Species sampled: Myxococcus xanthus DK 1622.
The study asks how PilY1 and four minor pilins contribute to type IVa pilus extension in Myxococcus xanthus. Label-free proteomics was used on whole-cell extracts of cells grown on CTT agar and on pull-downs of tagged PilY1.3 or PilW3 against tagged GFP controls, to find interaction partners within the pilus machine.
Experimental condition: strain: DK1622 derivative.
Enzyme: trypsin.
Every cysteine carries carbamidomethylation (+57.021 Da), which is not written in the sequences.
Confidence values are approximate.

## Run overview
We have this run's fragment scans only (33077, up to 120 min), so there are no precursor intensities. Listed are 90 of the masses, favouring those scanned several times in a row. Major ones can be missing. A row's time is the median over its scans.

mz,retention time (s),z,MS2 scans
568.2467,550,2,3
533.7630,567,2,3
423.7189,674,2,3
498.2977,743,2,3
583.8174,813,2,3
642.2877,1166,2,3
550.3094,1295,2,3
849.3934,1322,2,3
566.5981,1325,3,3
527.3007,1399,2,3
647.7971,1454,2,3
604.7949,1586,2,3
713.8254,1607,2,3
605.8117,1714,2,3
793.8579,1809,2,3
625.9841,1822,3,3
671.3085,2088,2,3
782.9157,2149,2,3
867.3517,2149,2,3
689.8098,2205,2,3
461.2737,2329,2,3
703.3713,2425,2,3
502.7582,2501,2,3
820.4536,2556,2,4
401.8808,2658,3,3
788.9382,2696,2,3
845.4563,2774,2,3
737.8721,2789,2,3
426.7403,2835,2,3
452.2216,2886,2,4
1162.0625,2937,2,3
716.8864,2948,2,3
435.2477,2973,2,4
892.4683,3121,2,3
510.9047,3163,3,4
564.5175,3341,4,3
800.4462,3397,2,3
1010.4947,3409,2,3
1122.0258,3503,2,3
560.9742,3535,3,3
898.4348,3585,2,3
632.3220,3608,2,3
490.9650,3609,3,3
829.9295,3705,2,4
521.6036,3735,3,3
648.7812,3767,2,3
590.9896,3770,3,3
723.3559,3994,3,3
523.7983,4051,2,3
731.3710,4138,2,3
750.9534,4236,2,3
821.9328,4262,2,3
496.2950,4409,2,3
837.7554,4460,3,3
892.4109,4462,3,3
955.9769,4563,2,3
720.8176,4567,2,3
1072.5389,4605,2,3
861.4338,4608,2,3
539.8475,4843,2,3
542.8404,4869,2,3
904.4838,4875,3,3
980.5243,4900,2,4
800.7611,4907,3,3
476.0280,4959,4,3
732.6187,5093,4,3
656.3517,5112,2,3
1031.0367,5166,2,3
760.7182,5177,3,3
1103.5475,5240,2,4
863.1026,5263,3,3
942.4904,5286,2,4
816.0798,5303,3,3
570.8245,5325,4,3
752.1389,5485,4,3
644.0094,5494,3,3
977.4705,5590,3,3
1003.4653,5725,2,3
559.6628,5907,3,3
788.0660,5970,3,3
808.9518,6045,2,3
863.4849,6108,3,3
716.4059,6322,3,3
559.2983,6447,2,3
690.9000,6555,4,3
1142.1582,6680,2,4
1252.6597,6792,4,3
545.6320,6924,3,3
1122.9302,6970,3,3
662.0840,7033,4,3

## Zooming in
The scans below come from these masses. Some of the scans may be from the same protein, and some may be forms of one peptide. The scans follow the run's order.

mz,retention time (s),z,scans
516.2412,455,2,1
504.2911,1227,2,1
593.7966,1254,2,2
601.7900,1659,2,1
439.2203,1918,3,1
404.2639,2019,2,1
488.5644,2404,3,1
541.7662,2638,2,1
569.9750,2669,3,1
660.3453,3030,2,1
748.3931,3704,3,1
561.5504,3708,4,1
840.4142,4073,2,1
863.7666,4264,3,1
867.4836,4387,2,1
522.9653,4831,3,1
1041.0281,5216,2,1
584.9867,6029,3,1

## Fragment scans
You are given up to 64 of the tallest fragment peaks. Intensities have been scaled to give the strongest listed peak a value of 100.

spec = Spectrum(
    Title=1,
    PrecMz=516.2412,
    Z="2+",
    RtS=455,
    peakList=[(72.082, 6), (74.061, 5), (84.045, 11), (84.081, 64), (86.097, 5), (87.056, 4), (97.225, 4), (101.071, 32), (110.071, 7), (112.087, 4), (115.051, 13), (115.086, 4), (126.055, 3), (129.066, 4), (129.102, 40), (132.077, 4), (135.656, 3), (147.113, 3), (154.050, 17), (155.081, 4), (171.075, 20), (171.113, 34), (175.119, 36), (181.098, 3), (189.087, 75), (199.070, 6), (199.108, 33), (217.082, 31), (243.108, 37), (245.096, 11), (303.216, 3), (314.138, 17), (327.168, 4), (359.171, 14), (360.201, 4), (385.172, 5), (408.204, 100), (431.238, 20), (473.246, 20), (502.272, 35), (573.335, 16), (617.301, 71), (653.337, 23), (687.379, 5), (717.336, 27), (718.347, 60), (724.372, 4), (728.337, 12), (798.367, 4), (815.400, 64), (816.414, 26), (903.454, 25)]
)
Ions assigned: 175.119: y1, 360.201: y3, 431.238: y4, 502.272: y5, 617.301: y6, 718.347: y7, 815.400: y8, 408.204: y8²⁺, 217.082: b2, 314.138: b3, 798.367: y8-NH3, 199.070: b2-H2O, 189.087: a2, 171.113: int PT-CO, 181.098: int PT-H2O, 199.108: int PT, 385.172: int PTDA, 74.061: imm(T), 84.045: imm(E-H2O), 87.056: imm(N), 112.087: imm(R-NH3)
Best hit: SEPTDAANAR - 99%

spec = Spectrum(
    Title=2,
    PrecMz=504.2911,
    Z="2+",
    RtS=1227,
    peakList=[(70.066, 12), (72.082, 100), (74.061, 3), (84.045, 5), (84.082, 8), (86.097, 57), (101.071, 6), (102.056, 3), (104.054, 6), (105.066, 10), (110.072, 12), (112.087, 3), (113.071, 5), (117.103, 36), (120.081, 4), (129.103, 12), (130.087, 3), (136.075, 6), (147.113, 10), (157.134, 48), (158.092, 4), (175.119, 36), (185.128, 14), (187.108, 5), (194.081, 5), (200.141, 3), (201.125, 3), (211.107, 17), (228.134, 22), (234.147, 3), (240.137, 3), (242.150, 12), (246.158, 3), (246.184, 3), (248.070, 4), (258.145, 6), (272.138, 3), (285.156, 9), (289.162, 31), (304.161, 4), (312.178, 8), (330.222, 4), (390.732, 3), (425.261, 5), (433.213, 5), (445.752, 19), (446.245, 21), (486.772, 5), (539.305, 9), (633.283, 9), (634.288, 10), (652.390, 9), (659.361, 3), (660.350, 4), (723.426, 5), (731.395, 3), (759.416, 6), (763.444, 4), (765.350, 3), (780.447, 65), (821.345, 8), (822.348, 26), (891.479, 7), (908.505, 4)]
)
Ions assigned: 175.119: y1, 312.178: y2, 425.261: y3, 539.305: y4, 652.390: y5, 723.426: y6, 780.447: y7, 908.505: y8, 228.134: b2, 285.156: b3, 158.092: y1-NH3, 891.479: y8-NH3, 446.245: y8-NH3²⁺, 211.107: b2-NH3, 200.141: a2, 157.134: int AL-CO, 185.128: int AL, 242.150: int GAL, 72.082: imm(V), 84.045: imm(Q-NH3), 86.097: imm(L/I), 101.071: imm(Q), 110.072: imm(H), 112.087: imm(R-NH3)
Best hit: VQGALNLHR - 99%

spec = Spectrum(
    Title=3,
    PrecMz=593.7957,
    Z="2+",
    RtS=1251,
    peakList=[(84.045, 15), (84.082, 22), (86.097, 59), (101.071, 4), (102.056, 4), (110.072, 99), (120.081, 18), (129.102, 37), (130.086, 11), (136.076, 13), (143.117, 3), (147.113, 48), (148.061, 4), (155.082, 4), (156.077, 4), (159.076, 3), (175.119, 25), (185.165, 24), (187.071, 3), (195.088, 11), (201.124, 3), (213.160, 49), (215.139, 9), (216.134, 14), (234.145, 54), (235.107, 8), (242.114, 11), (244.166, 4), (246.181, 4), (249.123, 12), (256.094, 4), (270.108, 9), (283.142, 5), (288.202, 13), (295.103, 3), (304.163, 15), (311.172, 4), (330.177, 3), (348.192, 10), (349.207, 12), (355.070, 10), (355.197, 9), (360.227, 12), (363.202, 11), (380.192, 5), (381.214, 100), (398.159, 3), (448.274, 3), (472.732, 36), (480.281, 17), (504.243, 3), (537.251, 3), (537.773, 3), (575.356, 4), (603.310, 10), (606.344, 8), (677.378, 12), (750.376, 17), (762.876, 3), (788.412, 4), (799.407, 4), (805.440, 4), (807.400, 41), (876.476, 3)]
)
Ions assigned: 175.119: y1, 304.163: y2, 504.243: y4, 603.310: y5, 750.376: y6, 807.400: y7, 472.732: y8²⁺, 537.251: y9²⁺, 380.192: b3, 215.139: a2, 84.045: imm(E-H2O), 86.097: imm(L/I), 102.056: imm(E), 110.072: imm(H), 120.081: imm(F)
Best hit: LEHGFVAEER - 99%

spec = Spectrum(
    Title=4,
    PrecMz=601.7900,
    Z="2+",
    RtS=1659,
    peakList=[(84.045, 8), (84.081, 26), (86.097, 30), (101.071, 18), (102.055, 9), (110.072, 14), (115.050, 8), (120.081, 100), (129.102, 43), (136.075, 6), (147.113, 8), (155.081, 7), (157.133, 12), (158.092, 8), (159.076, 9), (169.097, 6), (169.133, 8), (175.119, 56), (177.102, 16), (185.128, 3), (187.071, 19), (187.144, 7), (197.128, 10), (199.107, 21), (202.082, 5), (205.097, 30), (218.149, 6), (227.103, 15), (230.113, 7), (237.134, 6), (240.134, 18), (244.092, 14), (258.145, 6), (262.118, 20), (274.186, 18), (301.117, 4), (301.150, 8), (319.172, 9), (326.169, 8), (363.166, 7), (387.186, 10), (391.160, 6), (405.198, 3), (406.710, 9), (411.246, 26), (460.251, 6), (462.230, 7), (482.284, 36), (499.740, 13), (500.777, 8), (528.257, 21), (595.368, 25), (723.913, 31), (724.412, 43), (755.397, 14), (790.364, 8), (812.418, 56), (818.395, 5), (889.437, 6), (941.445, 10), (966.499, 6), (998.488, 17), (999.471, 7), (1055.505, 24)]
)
Ions assigned: 175.119: y1, 274.186: y2, 411.246: y3, 482.284: y4, 595.368: y5, 755.397: y6, 812.418: y7, 406.710: y7²⁺, 998.488: y9, 499.740: y9²⁺, 1055.505: y10, 528.257: y10²⁺, 205.097: b2, 262.118: b3, 391.160: b4, 158.092: y1-NH3, 462.230: y8-H2O²⁺, 177.102: a2, 363.166: a4, 115.050: int GG, 157.133: int LA-CO, 185.128: int LA, 187.071: int GE, 237.134: int HV, 244.092: int GGE, 84.045: imm(E-H2O), 86.097: imm(L/I), 102.055: imm(E), 110.072: imm(H), 120.081: imm(F)
Best hit: FGGEGCLAHVR - 99%
Another precursor seems to contribute: TGAAINIEDSGR (2+), giving 159.076: b2, 230.113: b3, 301.150: b4, 319.172: y3, 790.364: y7

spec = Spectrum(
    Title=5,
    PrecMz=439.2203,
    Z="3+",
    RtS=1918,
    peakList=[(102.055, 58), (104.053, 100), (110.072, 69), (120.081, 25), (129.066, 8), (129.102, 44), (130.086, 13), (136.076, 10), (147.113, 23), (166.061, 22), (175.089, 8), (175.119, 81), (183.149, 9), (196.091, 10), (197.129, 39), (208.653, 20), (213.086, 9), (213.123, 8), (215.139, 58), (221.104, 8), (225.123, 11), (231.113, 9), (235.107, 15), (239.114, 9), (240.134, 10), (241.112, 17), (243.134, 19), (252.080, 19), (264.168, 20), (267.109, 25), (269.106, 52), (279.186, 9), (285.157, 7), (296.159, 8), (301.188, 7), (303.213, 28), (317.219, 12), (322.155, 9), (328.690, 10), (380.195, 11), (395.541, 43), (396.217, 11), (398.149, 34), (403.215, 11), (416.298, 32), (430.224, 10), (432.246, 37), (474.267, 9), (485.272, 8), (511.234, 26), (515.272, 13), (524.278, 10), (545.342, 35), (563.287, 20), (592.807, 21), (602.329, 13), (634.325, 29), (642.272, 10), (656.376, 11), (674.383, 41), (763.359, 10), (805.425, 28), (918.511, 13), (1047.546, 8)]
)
Ions assigned: 175.119: y1, 303.213: y2, 416.298: y3, 208.653: y3²⁺, 545.342: y4, 674.383: y5, 805.425: y6, 403.215: y6²⁺, 918.511: y7, 1047.546: y8, 524.278: y8²⁺, 592.807: y9²⁺, 395.541: y9³⁺, 269.106: b2, 398.149: b3, 511.234: b4, 642.272: b5, 264.168: y4-H2O²⁺, 656.376: y5-H2O, 328.690: y5-H2O²⁺, 515.272: y8-H2O²⁺, 241.112: a2, 239.114: int HE-CO, 267.109: int HE, 380.195: int HEL, 102.055: imm(E), 104.053: imm(M), 110.072: imm(H)
Best hit: MHELMEELKR - 99%
Another precursor seems to contribute: ELAMDGIK (2+), giving 147.113: y1, 243.134: b2, 317.219: y3, 432.246: y4, 563.287: y5, 634.325: y6

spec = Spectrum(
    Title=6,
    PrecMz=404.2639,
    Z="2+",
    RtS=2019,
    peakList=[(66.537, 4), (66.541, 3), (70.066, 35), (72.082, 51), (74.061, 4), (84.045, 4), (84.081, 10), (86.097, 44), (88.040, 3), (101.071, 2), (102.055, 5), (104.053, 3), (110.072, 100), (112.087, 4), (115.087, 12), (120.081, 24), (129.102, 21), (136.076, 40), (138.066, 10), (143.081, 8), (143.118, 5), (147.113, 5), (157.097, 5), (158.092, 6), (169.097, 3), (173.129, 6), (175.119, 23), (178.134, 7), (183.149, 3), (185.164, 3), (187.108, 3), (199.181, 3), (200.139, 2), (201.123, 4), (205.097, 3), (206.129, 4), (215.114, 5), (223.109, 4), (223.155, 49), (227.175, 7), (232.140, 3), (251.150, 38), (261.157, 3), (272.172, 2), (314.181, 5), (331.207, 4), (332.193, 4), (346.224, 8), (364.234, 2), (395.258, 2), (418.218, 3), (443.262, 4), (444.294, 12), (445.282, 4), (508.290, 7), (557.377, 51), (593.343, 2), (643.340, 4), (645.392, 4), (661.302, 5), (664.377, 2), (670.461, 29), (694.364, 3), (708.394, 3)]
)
Ions assigned: 175.119: y1, 232.140: y2, 331.207: y3, 444.294: y4, 557.377: y5, 670.461: y6, 251.150: b2, 364.234: b3, 158.092: y1-NH3, 215.114: y2-NH3, 314.181: y3-NH3, 346.224: b3-H2O, 223.155: a2, 395.258: precursor-H2O²⁺, 129.102: int VG-CO, 157.097: int VG, 199.181: int LL-CO, 227.175: int LL, 72.082: imm(V), 86.097: imm(L/I), 110.072: imm(H), 112.087: imm(R-NH3)
Best hit: HLLLVGR - 99%

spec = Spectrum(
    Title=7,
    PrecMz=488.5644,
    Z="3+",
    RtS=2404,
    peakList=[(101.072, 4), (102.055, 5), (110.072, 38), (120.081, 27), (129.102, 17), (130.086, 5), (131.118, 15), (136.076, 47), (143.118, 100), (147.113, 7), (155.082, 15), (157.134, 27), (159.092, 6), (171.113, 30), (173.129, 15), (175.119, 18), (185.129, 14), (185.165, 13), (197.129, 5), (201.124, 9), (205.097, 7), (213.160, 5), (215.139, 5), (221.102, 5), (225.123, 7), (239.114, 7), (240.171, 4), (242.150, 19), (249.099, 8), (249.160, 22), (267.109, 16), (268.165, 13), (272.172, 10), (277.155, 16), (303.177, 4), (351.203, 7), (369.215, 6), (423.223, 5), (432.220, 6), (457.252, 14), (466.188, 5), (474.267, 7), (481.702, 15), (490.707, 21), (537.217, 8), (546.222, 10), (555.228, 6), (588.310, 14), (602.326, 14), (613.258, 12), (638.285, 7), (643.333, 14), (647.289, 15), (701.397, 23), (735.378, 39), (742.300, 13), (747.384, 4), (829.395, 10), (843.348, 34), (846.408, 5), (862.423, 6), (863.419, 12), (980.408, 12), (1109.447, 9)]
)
Ions assigned: 175.119: y1, 466.188: y3, 613.258: y4, 742.300: y5, 843.348: y6, 980.408: y7, 490.707: y7²⁺, 1109.447: y8, 555.228: y8²⁺, 647.289: y10²⁺, 171.113: b2, 242.150: b3, 481.702: y7-H2O²⁺, 546.222: y8-H2O²⁺, 638.285: y10-H2O²⁺, 143.118: a2, 157.134: int AI-CO, 185.129: int AI, 221.102: int HT-H2O, 239.114: int HT, 249.099: int EH-H2O, 267.109: int EH, 102.055: imm(E), 110.072: imm(H), 120.081: imm(F)
Best hit: AVAIEHTEFMCR - 99%
Another precursor seems to contribute: LQFGVEAGR (2+), giving 303.177: y3, 432.220: y4, 588.310: y6, 735.378: y7

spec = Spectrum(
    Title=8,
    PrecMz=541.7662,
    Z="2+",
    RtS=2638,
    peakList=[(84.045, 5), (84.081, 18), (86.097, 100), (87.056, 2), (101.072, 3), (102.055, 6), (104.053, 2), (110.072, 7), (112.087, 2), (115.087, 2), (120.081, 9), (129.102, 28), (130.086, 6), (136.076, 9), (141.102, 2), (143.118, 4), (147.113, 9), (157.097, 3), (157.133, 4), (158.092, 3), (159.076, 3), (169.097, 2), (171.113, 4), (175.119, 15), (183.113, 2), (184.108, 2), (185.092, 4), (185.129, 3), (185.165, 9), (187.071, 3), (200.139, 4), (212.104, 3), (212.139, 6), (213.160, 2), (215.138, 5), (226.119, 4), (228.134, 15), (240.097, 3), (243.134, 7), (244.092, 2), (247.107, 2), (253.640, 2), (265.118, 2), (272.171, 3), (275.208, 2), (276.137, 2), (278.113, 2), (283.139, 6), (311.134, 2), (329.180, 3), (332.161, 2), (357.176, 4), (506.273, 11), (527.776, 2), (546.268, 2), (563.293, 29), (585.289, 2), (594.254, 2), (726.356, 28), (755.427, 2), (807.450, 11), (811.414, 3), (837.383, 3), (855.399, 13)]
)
Ions assigned: 175.119: y1, 506.273: y4, 563.293: y5, 726.356: y6, 855.399: y7, 228.134: b3, 357.176: b4, 158.092: y1-NH3, 546.268: y5-NH3, 837.383: y7-H2O, 87.056: a2, 200.139: a3, 329.180: a4, 143.118: int GL-CO, 157.097: int PS-CO, 171.113: int GL, 185.092: int PS, 215.138: int LE-CO, 243.134: int LE, 332.161: int PSF, 84.045: imm(E-H2O), 86.097: imm(L/I), 102.055: imm(E), 112.087: imm(R-NH3), 120.081: imm(F), 136.076: imm(Y)
Best hit: GGLEYGPSFR - 99%

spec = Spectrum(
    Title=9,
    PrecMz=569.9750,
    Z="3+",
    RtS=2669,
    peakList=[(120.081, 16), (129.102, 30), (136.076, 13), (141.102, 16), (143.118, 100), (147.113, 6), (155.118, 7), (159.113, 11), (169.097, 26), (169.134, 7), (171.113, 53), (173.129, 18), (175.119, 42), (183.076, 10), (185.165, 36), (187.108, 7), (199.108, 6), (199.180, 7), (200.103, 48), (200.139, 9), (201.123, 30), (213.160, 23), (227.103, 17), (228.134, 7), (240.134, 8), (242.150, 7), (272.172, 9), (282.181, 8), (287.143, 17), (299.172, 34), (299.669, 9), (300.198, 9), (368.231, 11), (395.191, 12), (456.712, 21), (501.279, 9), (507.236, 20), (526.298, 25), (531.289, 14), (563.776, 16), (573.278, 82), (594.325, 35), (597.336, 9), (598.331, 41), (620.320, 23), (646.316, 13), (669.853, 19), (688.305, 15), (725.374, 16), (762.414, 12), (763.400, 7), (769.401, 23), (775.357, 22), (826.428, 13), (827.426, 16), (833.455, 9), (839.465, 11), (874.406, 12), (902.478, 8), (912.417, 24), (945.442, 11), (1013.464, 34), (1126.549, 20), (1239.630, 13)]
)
Ions assigned: 175.119: y1, 531.289: y4, 646.316: y5, 775.357: y6, 912.417: y7, 456.712: y7²⁺, 1013.464: y8, 507.236: y8²⁺, 1126.549: y9, 563.776: y9²⁺, 1239.630: y10, 620.320: y10²⁺, 669.853: y11²⁺, 769.401: y13²⁺, 171.113: b2, 242.150: b3, 725.374: y12-NH3²⁺, 143.118: a2, 299.172: int VAQ
Best hit: AVAQVLLTHEDVQER - 99%
Another precursor seems to contribute: KAPAPEPAASVDPWDR (3+), giving 200.139: b2, 368.231: b4, 573.278: y4, 594.325: b6, 688.305: y5, 762.414: b8, 833.455: b9, 874.406: y7, 945.442: y8

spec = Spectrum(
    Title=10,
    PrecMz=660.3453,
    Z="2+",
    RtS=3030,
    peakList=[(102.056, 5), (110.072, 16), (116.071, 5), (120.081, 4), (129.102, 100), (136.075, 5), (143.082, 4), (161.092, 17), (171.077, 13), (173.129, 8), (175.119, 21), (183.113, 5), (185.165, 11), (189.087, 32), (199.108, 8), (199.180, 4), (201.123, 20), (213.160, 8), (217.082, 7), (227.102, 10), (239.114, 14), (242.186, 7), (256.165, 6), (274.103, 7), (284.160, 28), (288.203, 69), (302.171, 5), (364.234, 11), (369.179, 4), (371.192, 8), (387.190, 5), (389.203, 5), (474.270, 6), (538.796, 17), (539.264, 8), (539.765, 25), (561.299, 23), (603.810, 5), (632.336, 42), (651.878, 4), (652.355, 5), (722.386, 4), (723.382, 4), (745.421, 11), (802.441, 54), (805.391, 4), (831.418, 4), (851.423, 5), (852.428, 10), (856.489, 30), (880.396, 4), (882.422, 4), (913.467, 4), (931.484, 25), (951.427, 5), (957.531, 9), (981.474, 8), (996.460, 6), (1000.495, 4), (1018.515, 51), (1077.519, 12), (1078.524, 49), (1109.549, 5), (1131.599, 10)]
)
Ions assigned: 175.119: y1, 288.203: y2, 474.270: y4, 561.299: y5, 632.336: y6, 745.421: y7, 802.441: y8, 931.484: y9, 1018.515: y10, 1131.599: y11, 189.087: b2, 302.171: b3, 389.203: b4, 913.467: y9-H2O, 171.077: b2-H2O, 284.160: b3-H2O, 371.192: b4-H2O, 161.092: a2, 173.129: int SL-CO, 183.113: int SL-H2O, 201.123: int SL, 217.082: int SE, 274.103: int SEG, 387.190: int LSEG, 102.056: imm(E)
Best hit: TSLSEGLASADLR - 99%

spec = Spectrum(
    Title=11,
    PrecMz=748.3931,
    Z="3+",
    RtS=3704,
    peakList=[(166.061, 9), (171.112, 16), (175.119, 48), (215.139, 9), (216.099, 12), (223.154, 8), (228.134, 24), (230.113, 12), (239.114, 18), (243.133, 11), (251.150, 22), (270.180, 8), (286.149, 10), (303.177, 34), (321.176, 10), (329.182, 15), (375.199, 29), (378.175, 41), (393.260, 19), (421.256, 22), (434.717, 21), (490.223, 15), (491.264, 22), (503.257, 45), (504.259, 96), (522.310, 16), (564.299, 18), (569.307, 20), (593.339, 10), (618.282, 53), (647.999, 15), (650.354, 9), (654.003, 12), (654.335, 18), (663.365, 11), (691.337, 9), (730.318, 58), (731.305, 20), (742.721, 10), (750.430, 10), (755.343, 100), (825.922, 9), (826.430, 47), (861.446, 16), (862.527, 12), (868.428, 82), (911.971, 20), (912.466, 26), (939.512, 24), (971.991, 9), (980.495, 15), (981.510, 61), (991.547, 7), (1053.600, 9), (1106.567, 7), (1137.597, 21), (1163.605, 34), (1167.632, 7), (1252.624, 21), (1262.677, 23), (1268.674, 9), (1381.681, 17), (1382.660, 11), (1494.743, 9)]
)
Ions assigned: 175.119: y1, 375.199: y3, 490.223: y4, 618.282: y5, 755.343: y6, 378.175: y6²⁺, 868.428: y7, 434.717: y7²⁺, 981.510: y8, 491.264: y8²⁺, 1137.597: y10, 569.307: y10²⁺, 1252.624: y11, 1381.681: y12, 691.337: y12²⁺, 1494.743: y13, 825.922: y15²⁺, 861.446: y16²⁺, 911.971: y17²⁺, 980.495: y18²⁺, 654.003: y18³⁺, 171.112: b2, 421.256: b4, 522.310: b5, 593.339: b6, 650.354: b7, 862.527: b9, 991.547: b10, 1106.567: b11, 1163.605: b12, 1262.677: b13, 286.149: y2-H2O, 971.991: y18-NH3²⁺, 393.260: a4, 742.721: precursor-NH3³⁺, 215.139: int LE-CO, 223.154: int IH-CO, 228.134: int AGV, 230.113: int TAG, 239.114: int HT, 243.133: int LE, 251.150: int IH, 270.180: int GVL, 329.182: int TAGV, 654.335: y18³⁺+i, 912.466: y17²⁺+i
Best hit: GIIHTAGVLEDGVILHQDAER - 90%

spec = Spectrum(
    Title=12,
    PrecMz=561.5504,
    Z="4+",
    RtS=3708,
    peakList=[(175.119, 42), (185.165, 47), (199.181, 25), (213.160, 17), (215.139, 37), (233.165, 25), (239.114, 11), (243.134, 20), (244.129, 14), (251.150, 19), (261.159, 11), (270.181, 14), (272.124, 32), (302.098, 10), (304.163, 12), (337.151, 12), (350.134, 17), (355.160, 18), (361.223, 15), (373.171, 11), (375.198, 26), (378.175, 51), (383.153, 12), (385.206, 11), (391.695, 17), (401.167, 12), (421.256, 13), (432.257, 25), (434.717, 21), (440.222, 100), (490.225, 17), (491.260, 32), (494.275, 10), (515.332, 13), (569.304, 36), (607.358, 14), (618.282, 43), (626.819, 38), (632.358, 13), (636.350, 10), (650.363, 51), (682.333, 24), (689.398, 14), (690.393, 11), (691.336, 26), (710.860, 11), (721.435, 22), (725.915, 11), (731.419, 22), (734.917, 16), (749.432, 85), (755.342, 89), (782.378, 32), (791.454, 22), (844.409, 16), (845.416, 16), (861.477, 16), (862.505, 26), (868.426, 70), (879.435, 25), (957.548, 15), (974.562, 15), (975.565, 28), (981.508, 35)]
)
Same neutral mass as scan 11, in a different charge state and at about the same time. Shared peaks include scan 11's y6, y6²⁺, y7, y7²⁺, y8, y8²⁺, y10²⁺ and y12²⁺.
Ions assigned: 175.119: y1, 304.163: y2, 375.198: y3, 490.225: y4, 618.282: y5, 755.342: y6, 378.175: y6²⁺, 868.426: y7, 434.717: y7²⁺, 981.508: y8, 491.260: y8²⁺, 569.304: y10²⁺, 626.819: y11²⁺, 691.336: y12²⁺, 421.256: b4, 650.363: b7, 749.432: b8, 862.505: b9, 682.333: y12-H2O²⁺, 632.358: b7-H2O, 731.419: b8-H2O, 721.435: a8, 185.165: int VL-CO, 213.160: int VL, 215.139: int LE-CO, 239.114: int HT, 243.134: int LE, 251.150: int IH, 270.181: int GVL, 272.124: int DGV, 302.098: int EDG, 385.206: int DGVI, 401.167: int EDGV
Best hit: GIIHTAGVLEDGVILHQDAER - 99%

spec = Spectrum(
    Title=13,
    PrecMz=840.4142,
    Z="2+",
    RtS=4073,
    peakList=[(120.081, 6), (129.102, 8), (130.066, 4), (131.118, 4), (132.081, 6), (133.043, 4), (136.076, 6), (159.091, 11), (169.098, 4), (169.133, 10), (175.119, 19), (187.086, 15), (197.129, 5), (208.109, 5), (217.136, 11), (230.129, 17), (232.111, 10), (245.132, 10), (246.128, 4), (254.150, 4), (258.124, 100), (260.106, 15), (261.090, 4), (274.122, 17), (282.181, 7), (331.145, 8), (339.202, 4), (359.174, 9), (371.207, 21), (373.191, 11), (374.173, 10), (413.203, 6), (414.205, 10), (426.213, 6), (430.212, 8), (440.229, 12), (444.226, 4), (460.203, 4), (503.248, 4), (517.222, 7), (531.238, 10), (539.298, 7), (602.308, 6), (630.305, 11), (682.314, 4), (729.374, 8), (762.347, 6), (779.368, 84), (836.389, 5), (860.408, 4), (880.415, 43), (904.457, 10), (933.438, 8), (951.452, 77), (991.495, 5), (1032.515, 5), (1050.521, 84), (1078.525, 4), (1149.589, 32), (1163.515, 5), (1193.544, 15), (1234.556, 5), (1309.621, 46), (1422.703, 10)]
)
Ions assigned: 175.119: y1, 682.314: y6, 779.368: y7, 880.415: y8, 951.452: y9, 1050.521: y10, 1149.589: y11, 1309.621: y12, 1422.703: y13, 258.124: b2, 371.207: b3, 531.238: b4, 630.305: b5, 729.374: b6, 762.347: y7-NH3, 933.438: y9-H2O, 1032.515: y10-H2O, 230.129: a2, 602.308: a5, 232.111: int CV-CO, 246.128: int IC-CO, 260.106: int CV, 274.122: int IC, 359.174: int CVV, 373.191: int ICV, 430.212: int CVVA, 460.203: int WIC, 133.043: imm(C(cam)), 136.076: imm(Y), 159.091: imm(W)
Best hit: AWICVVATPGASYER - 99%

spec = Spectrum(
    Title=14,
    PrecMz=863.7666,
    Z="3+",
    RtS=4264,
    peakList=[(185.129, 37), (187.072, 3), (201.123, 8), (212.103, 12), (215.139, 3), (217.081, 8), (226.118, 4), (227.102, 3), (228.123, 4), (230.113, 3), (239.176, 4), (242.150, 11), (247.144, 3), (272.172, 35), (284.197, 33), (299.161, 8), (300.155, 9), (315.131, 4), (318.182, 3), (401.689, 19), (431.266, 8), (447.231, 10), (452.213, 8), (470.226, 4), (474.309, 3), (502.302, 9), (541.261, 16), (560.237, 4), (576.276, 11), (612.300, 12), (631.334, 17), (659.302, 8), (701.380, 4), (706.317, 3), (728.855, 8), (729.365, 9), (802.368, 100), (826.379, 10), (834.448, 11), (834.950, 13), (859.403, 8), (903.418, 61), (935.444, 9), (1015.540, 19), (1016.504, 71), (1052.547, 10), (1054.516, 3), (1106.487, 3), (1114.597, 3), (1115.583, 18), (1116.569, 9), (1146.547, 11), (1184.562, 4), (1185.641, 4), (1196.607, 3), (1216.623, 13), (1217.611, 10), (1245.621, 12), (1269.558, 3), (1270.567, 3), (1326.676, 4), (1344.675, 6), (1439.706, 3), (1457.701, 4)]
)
Ions assigned: 447.231: y4, 576.276: y5, 802.368: y7, 401.689: y7²⁺, 903.418: y8, 452.213: y8²⁺, 1016.504: y9, 1115.583: y10, 1216.623: y11, 1344.675: y12, 185.129: b2, 284.197: b3, 431.266: b4, 502.302: b5, 1146.547: b11, 1245.621: b12, 1326.676: y12-H2O, 1457.701: b14-NH3, 474.309: a5, 1217.611: a12, 187.072: int EG, 201.123: int TV, 212.103: int QT-H2O, 215.139: int LT, 227.102: int PE, 230.113: int QT, 247.144: int VF, 315.131: int EGQ, 318.182: int VFA
Best hit: ALVFAEGQSQDVQTVLTPEEQGSR - 99%

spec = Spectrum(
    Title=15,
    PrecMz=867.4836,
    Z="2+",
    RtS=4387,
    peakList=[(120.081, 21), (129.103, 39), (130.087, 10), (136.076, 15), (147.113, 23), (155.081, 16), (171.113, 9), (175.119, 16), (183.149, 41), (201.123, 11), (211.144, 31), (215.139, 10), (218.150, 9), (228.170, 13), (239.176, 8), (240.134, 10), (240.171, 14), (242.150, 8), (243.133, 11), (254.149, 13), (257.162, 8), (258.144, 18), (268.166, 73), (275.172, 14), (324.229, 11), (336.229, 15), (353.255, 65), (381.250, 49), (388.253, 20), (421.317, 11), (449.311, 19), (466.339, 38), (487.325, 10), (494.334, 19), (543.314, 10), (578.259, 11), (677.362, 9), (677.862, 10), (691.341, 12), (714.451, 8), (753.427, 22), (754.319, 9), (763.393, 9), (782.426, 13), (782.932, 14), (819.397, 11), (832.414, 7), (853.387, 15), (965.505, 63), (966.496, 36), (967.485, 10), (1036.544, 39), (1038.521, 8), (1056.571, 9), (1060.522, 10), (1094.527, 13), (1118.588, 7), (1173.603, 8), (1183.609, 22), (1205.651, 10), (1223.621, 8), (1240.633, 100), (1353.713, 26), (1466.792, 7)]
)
Ions assigned: 147.113: y1, 275.172: y2, 388.253: y3, 487.325: y4, 753.427: y6, 965.505: y8, 1036.544: y9, 1183.609: y10, 1240.633: y11, 1353.713: y12, 677.362: y12²⁺, 1466.792: y13, 782.426: y14²⁺, 171.113: b2, 268.166: b3, 381.250: b4, 494.334: b5, 1118.588: b11, 129.103: y1-H2O, 130.087: y1-NH3, 257.162: y2-H2O, 258.144: y2-NH3, 240.171: a3, 353.255: a4, 466.339: a5, 155.081: int GP, 183.149: int PL-CO, 211.144: int PL, 242.150: int LQ, 324.229: int PLL, 578.259: int PDHEV, 691.341: int PDHEVL, 120.081: imm(F), 677.862: y12²⁺+i, 782.932: y14²⁺+i
Best hit: LGPLLGFAPDHEVLQK - 99%

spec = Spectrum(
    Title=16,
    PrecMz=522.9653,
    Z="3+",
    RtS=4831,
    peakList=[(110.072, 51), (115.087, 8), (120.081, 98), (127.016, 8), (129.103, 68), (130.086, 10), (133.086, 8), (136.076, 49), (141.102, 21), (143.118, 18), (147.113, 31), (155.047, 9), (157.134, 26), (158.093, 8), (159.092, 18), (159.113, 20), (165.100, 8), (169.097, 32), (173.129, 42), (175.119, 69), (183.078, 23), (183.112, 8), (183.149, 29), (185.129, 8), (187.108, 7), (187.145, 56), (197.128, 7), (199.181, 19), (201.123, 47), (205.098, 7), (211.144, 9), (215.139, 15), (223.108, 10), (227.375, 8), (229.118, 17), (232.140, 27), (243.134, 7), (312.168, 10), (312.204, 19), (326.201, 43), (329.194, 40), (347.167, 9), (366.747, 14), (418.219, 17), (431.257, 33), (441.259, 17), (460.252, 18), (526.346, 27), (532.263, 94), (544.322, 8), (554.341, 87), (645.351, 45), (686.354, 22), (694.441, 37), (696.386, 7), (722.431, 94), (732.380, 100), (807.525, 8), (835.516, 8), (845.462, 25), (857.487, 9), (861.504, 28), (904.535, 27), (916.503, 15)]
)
Ions assigned: 175.119: y1, 232.140: y2, 418.219: y3, 532.263: y4, 645.351: y5, 732.380: y6, 845.462: y7, 916.503: y8, 441.259: b4, 554.341: b5, 326.201: b6²⁺, 722.431: b7, 835.516: b8, 158.093: y1-NH3, 904.535: b9-H2O, 526.346: a5, 694.441: a7, 807.525: a8, 159.092: imm(W)
Best hit: NRLGLPALSINWGR - 99%

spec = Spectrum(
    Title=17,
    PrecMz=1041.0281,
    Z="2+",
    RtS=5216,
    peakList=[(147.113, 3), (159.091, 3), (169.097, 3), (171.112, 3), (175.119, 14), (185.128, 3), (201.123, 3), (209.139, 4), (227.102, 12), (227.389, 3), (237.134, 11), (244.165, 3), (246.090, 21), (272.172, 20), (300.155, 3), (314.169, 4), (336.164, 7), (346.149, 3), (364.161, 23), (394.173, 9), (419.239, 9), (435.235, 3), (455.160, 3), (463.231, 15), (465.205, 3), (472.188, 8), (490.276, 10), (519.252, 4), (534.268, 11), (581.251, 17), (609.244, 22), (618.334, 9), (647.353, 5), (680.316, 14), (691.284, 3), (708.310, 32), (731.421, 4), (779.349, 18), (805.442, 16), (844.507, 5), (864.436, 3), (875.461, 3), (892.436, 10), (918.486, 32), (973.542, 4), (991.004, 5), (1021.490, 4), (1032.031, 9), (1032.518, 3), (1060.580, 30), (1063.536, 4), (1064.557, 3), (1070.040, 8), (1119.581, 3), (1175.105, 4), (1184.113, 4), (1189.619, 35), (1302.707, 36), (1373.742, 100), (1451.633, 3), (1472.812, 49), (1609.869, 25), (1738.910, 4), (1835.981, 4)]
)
Ions assigned: 175.119: y1, 272.172: y2, 419.239: y3, 490.276: y4, 618.334: y5, 731.421: y6, 844.507: y7, 973.542: y8, 1060.580: y9, 1189.619: y10, 1302.707: y11, 1373.742: y12, 1472.812: y13, 1609.869: y14, 805.442: y14²⁺, 1738.910: y15, 1835.981: y16, 918.486: y16²⁺, 246.090: b2, 472.188: b4, 609.244: b5, 708.310: b6, 779.349: b7, 892.436: b8, 1021.490: b9, 455.160: b4-NH3, 691.284: b6-NH3, 581.251: a5, 680.316: a6, 864.436: a8, 1032.031: precursor-H2O²⁺, 1032.518: precursor-NH3²⁺, 171.112: int VA, 185.128: int AL, 209.139: int HV-CO, 227.102: int PE, 237.134: int HV, 314.169: int ALE, 346.149: int PEH-H2O, 364.161: int PEH, 463.231: int PEHV, 534.268: int PEHVA, 647.353: int PEHVAL
Best hit: MNPEHVALESELLQAFPR - 99%

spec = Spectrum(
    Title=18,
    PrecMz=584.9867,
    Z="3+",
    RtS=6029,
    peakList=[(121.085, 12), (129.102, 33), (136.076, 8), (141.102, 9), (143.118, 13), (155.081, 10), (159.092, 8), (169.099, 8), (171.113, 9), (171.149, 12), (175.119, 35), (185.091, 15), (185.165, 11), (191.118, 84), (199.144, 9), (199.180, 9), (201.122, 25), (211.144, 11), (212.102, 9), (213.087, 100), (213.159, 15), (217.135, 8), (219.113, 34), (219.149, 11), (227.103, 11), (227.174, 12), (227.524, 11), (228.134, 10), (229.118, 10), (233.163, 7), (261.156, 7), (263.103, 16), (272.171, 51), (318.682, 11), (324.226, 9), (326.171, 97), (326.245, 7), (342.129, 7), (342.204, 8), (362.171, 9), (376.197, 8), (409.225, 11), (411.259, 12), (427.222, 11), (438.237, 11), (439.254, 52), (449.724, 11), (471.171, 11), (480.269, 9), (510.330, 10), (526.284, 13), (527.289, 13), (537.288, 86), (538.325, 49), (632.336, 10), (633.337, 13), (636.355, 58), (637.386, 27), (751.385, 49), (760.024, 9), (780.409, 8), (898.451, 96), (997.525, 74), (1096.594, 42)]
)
Ions assigned: 175.119: y1, 272.171: y2, 409.225: y3, 480.269: y4, 537.288: y5, 636.355: y6, 318.682: y6²⁺, 751.385: y7, 376.197: y7²⁺, 898.451: y8, 449.724: y8²⁺, 997.525: y9, 1096.594: y10, 219.113: b2, 191.118: a2, 141.102: int AP-CO, 169.099: int AP, 171.149: int VV-CO, 185.091: int PD-CO, 185.165: int LV-CO, 199.144: int VV, 199.180: int LL-CO, 201.122: int DL-CO, 213.087: int PD, 213.159: int LV, 227.174: int LL, 228.134: int VGA, 229.118: int DL, 263.103: int FD, 326.171: int PDL, 326.245: int LLV, 342.204: int DLL, 362.171: int VFD, 439.254: int PDLL, 538.325: int PDLLV
Best hit: FAPDLLVVFDVGAHPR - 99%

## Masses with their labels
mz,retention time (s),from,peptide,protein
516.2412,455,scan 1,SEPTDAANAR,Polyketide synthase (Q1D4F1)
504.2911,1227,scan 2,VQGALNLHR,Polyketide synthase (Q1D4F1)
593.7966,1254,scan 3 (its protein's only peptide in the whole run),LEHGFVAEER,Transcription factor zinc-finger domain-containing protein (Q1D734) (rests on one peptide)
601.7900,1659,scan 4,FGGEGCLAHVR,Polyketide synthase (Q1D4F1)
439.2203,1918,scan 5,MHELMEELKR,Polyketide synthase (Q1D4F1)
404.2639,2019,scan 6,HLLLVGR,Polyketide synthase (Q1D4F1)
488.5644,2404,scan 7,AVAIEHTEFMCR,Polyketide synthase (Q1D4F1)
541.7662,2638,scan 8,GGLEYGPSFR,Polyketide synthase (Q1D4F1)
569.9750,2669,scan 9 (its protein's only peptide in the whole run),AVAQVLLTHEDVQER,proB (rests on one peptide)
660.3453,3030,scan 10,TSLSEGLASADLR,Polyketide synthase (Q1D4F1)
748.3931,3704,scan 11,GIIHTAGVLEDGVILHQDAER,Polyketide synthase (Q1D4F1)
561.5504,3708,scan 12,GIIHTAGVLEDGVILHQDAER,Polyketide synthase (Q1D4F1)
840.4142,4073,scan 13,AWICVVATPGASYER,Polyketide synthase (Q1D4F1)
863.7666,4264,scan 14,ALVFAEGQSQDVQTVLTPEEQGSR,Polyketide synthase (Q1D4F1)
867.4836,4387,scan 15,LGPLLGFAPDHEVLQK,Polyketide synthase (Q1D4F1)
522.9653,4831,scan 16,NRLGLPALSINWGR,Polyketide synthase (Q1D4F1)
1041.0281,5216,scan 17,MNPEHVALESELLQAFPR,Polyketide synthase (Q1D4F1)
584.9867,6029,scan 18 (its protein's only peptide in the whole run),FAPDLLVVFDVGAHPR,Putative restriction endonuclease domain-containing protein (Q1DD16) (rests on one peptide)

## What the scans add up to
- Scans 1, 2, 4, 5, 6, 7, 8, 10, 11, 12, 13, 14, 15, 16 and 17: 14 peptides of Polyketide synthase (MXAN_4297, Q1D4F1). These scans cover residues 998-1021, 1049-1066, 1080-1089, 1096-1106, 1178-1190, 1272-1286, 1388-1399, 1483-1499, 1539-1559, 1568-1576, 1619-1632, 1713-1722 and 1740-1755 of its 1829 residues.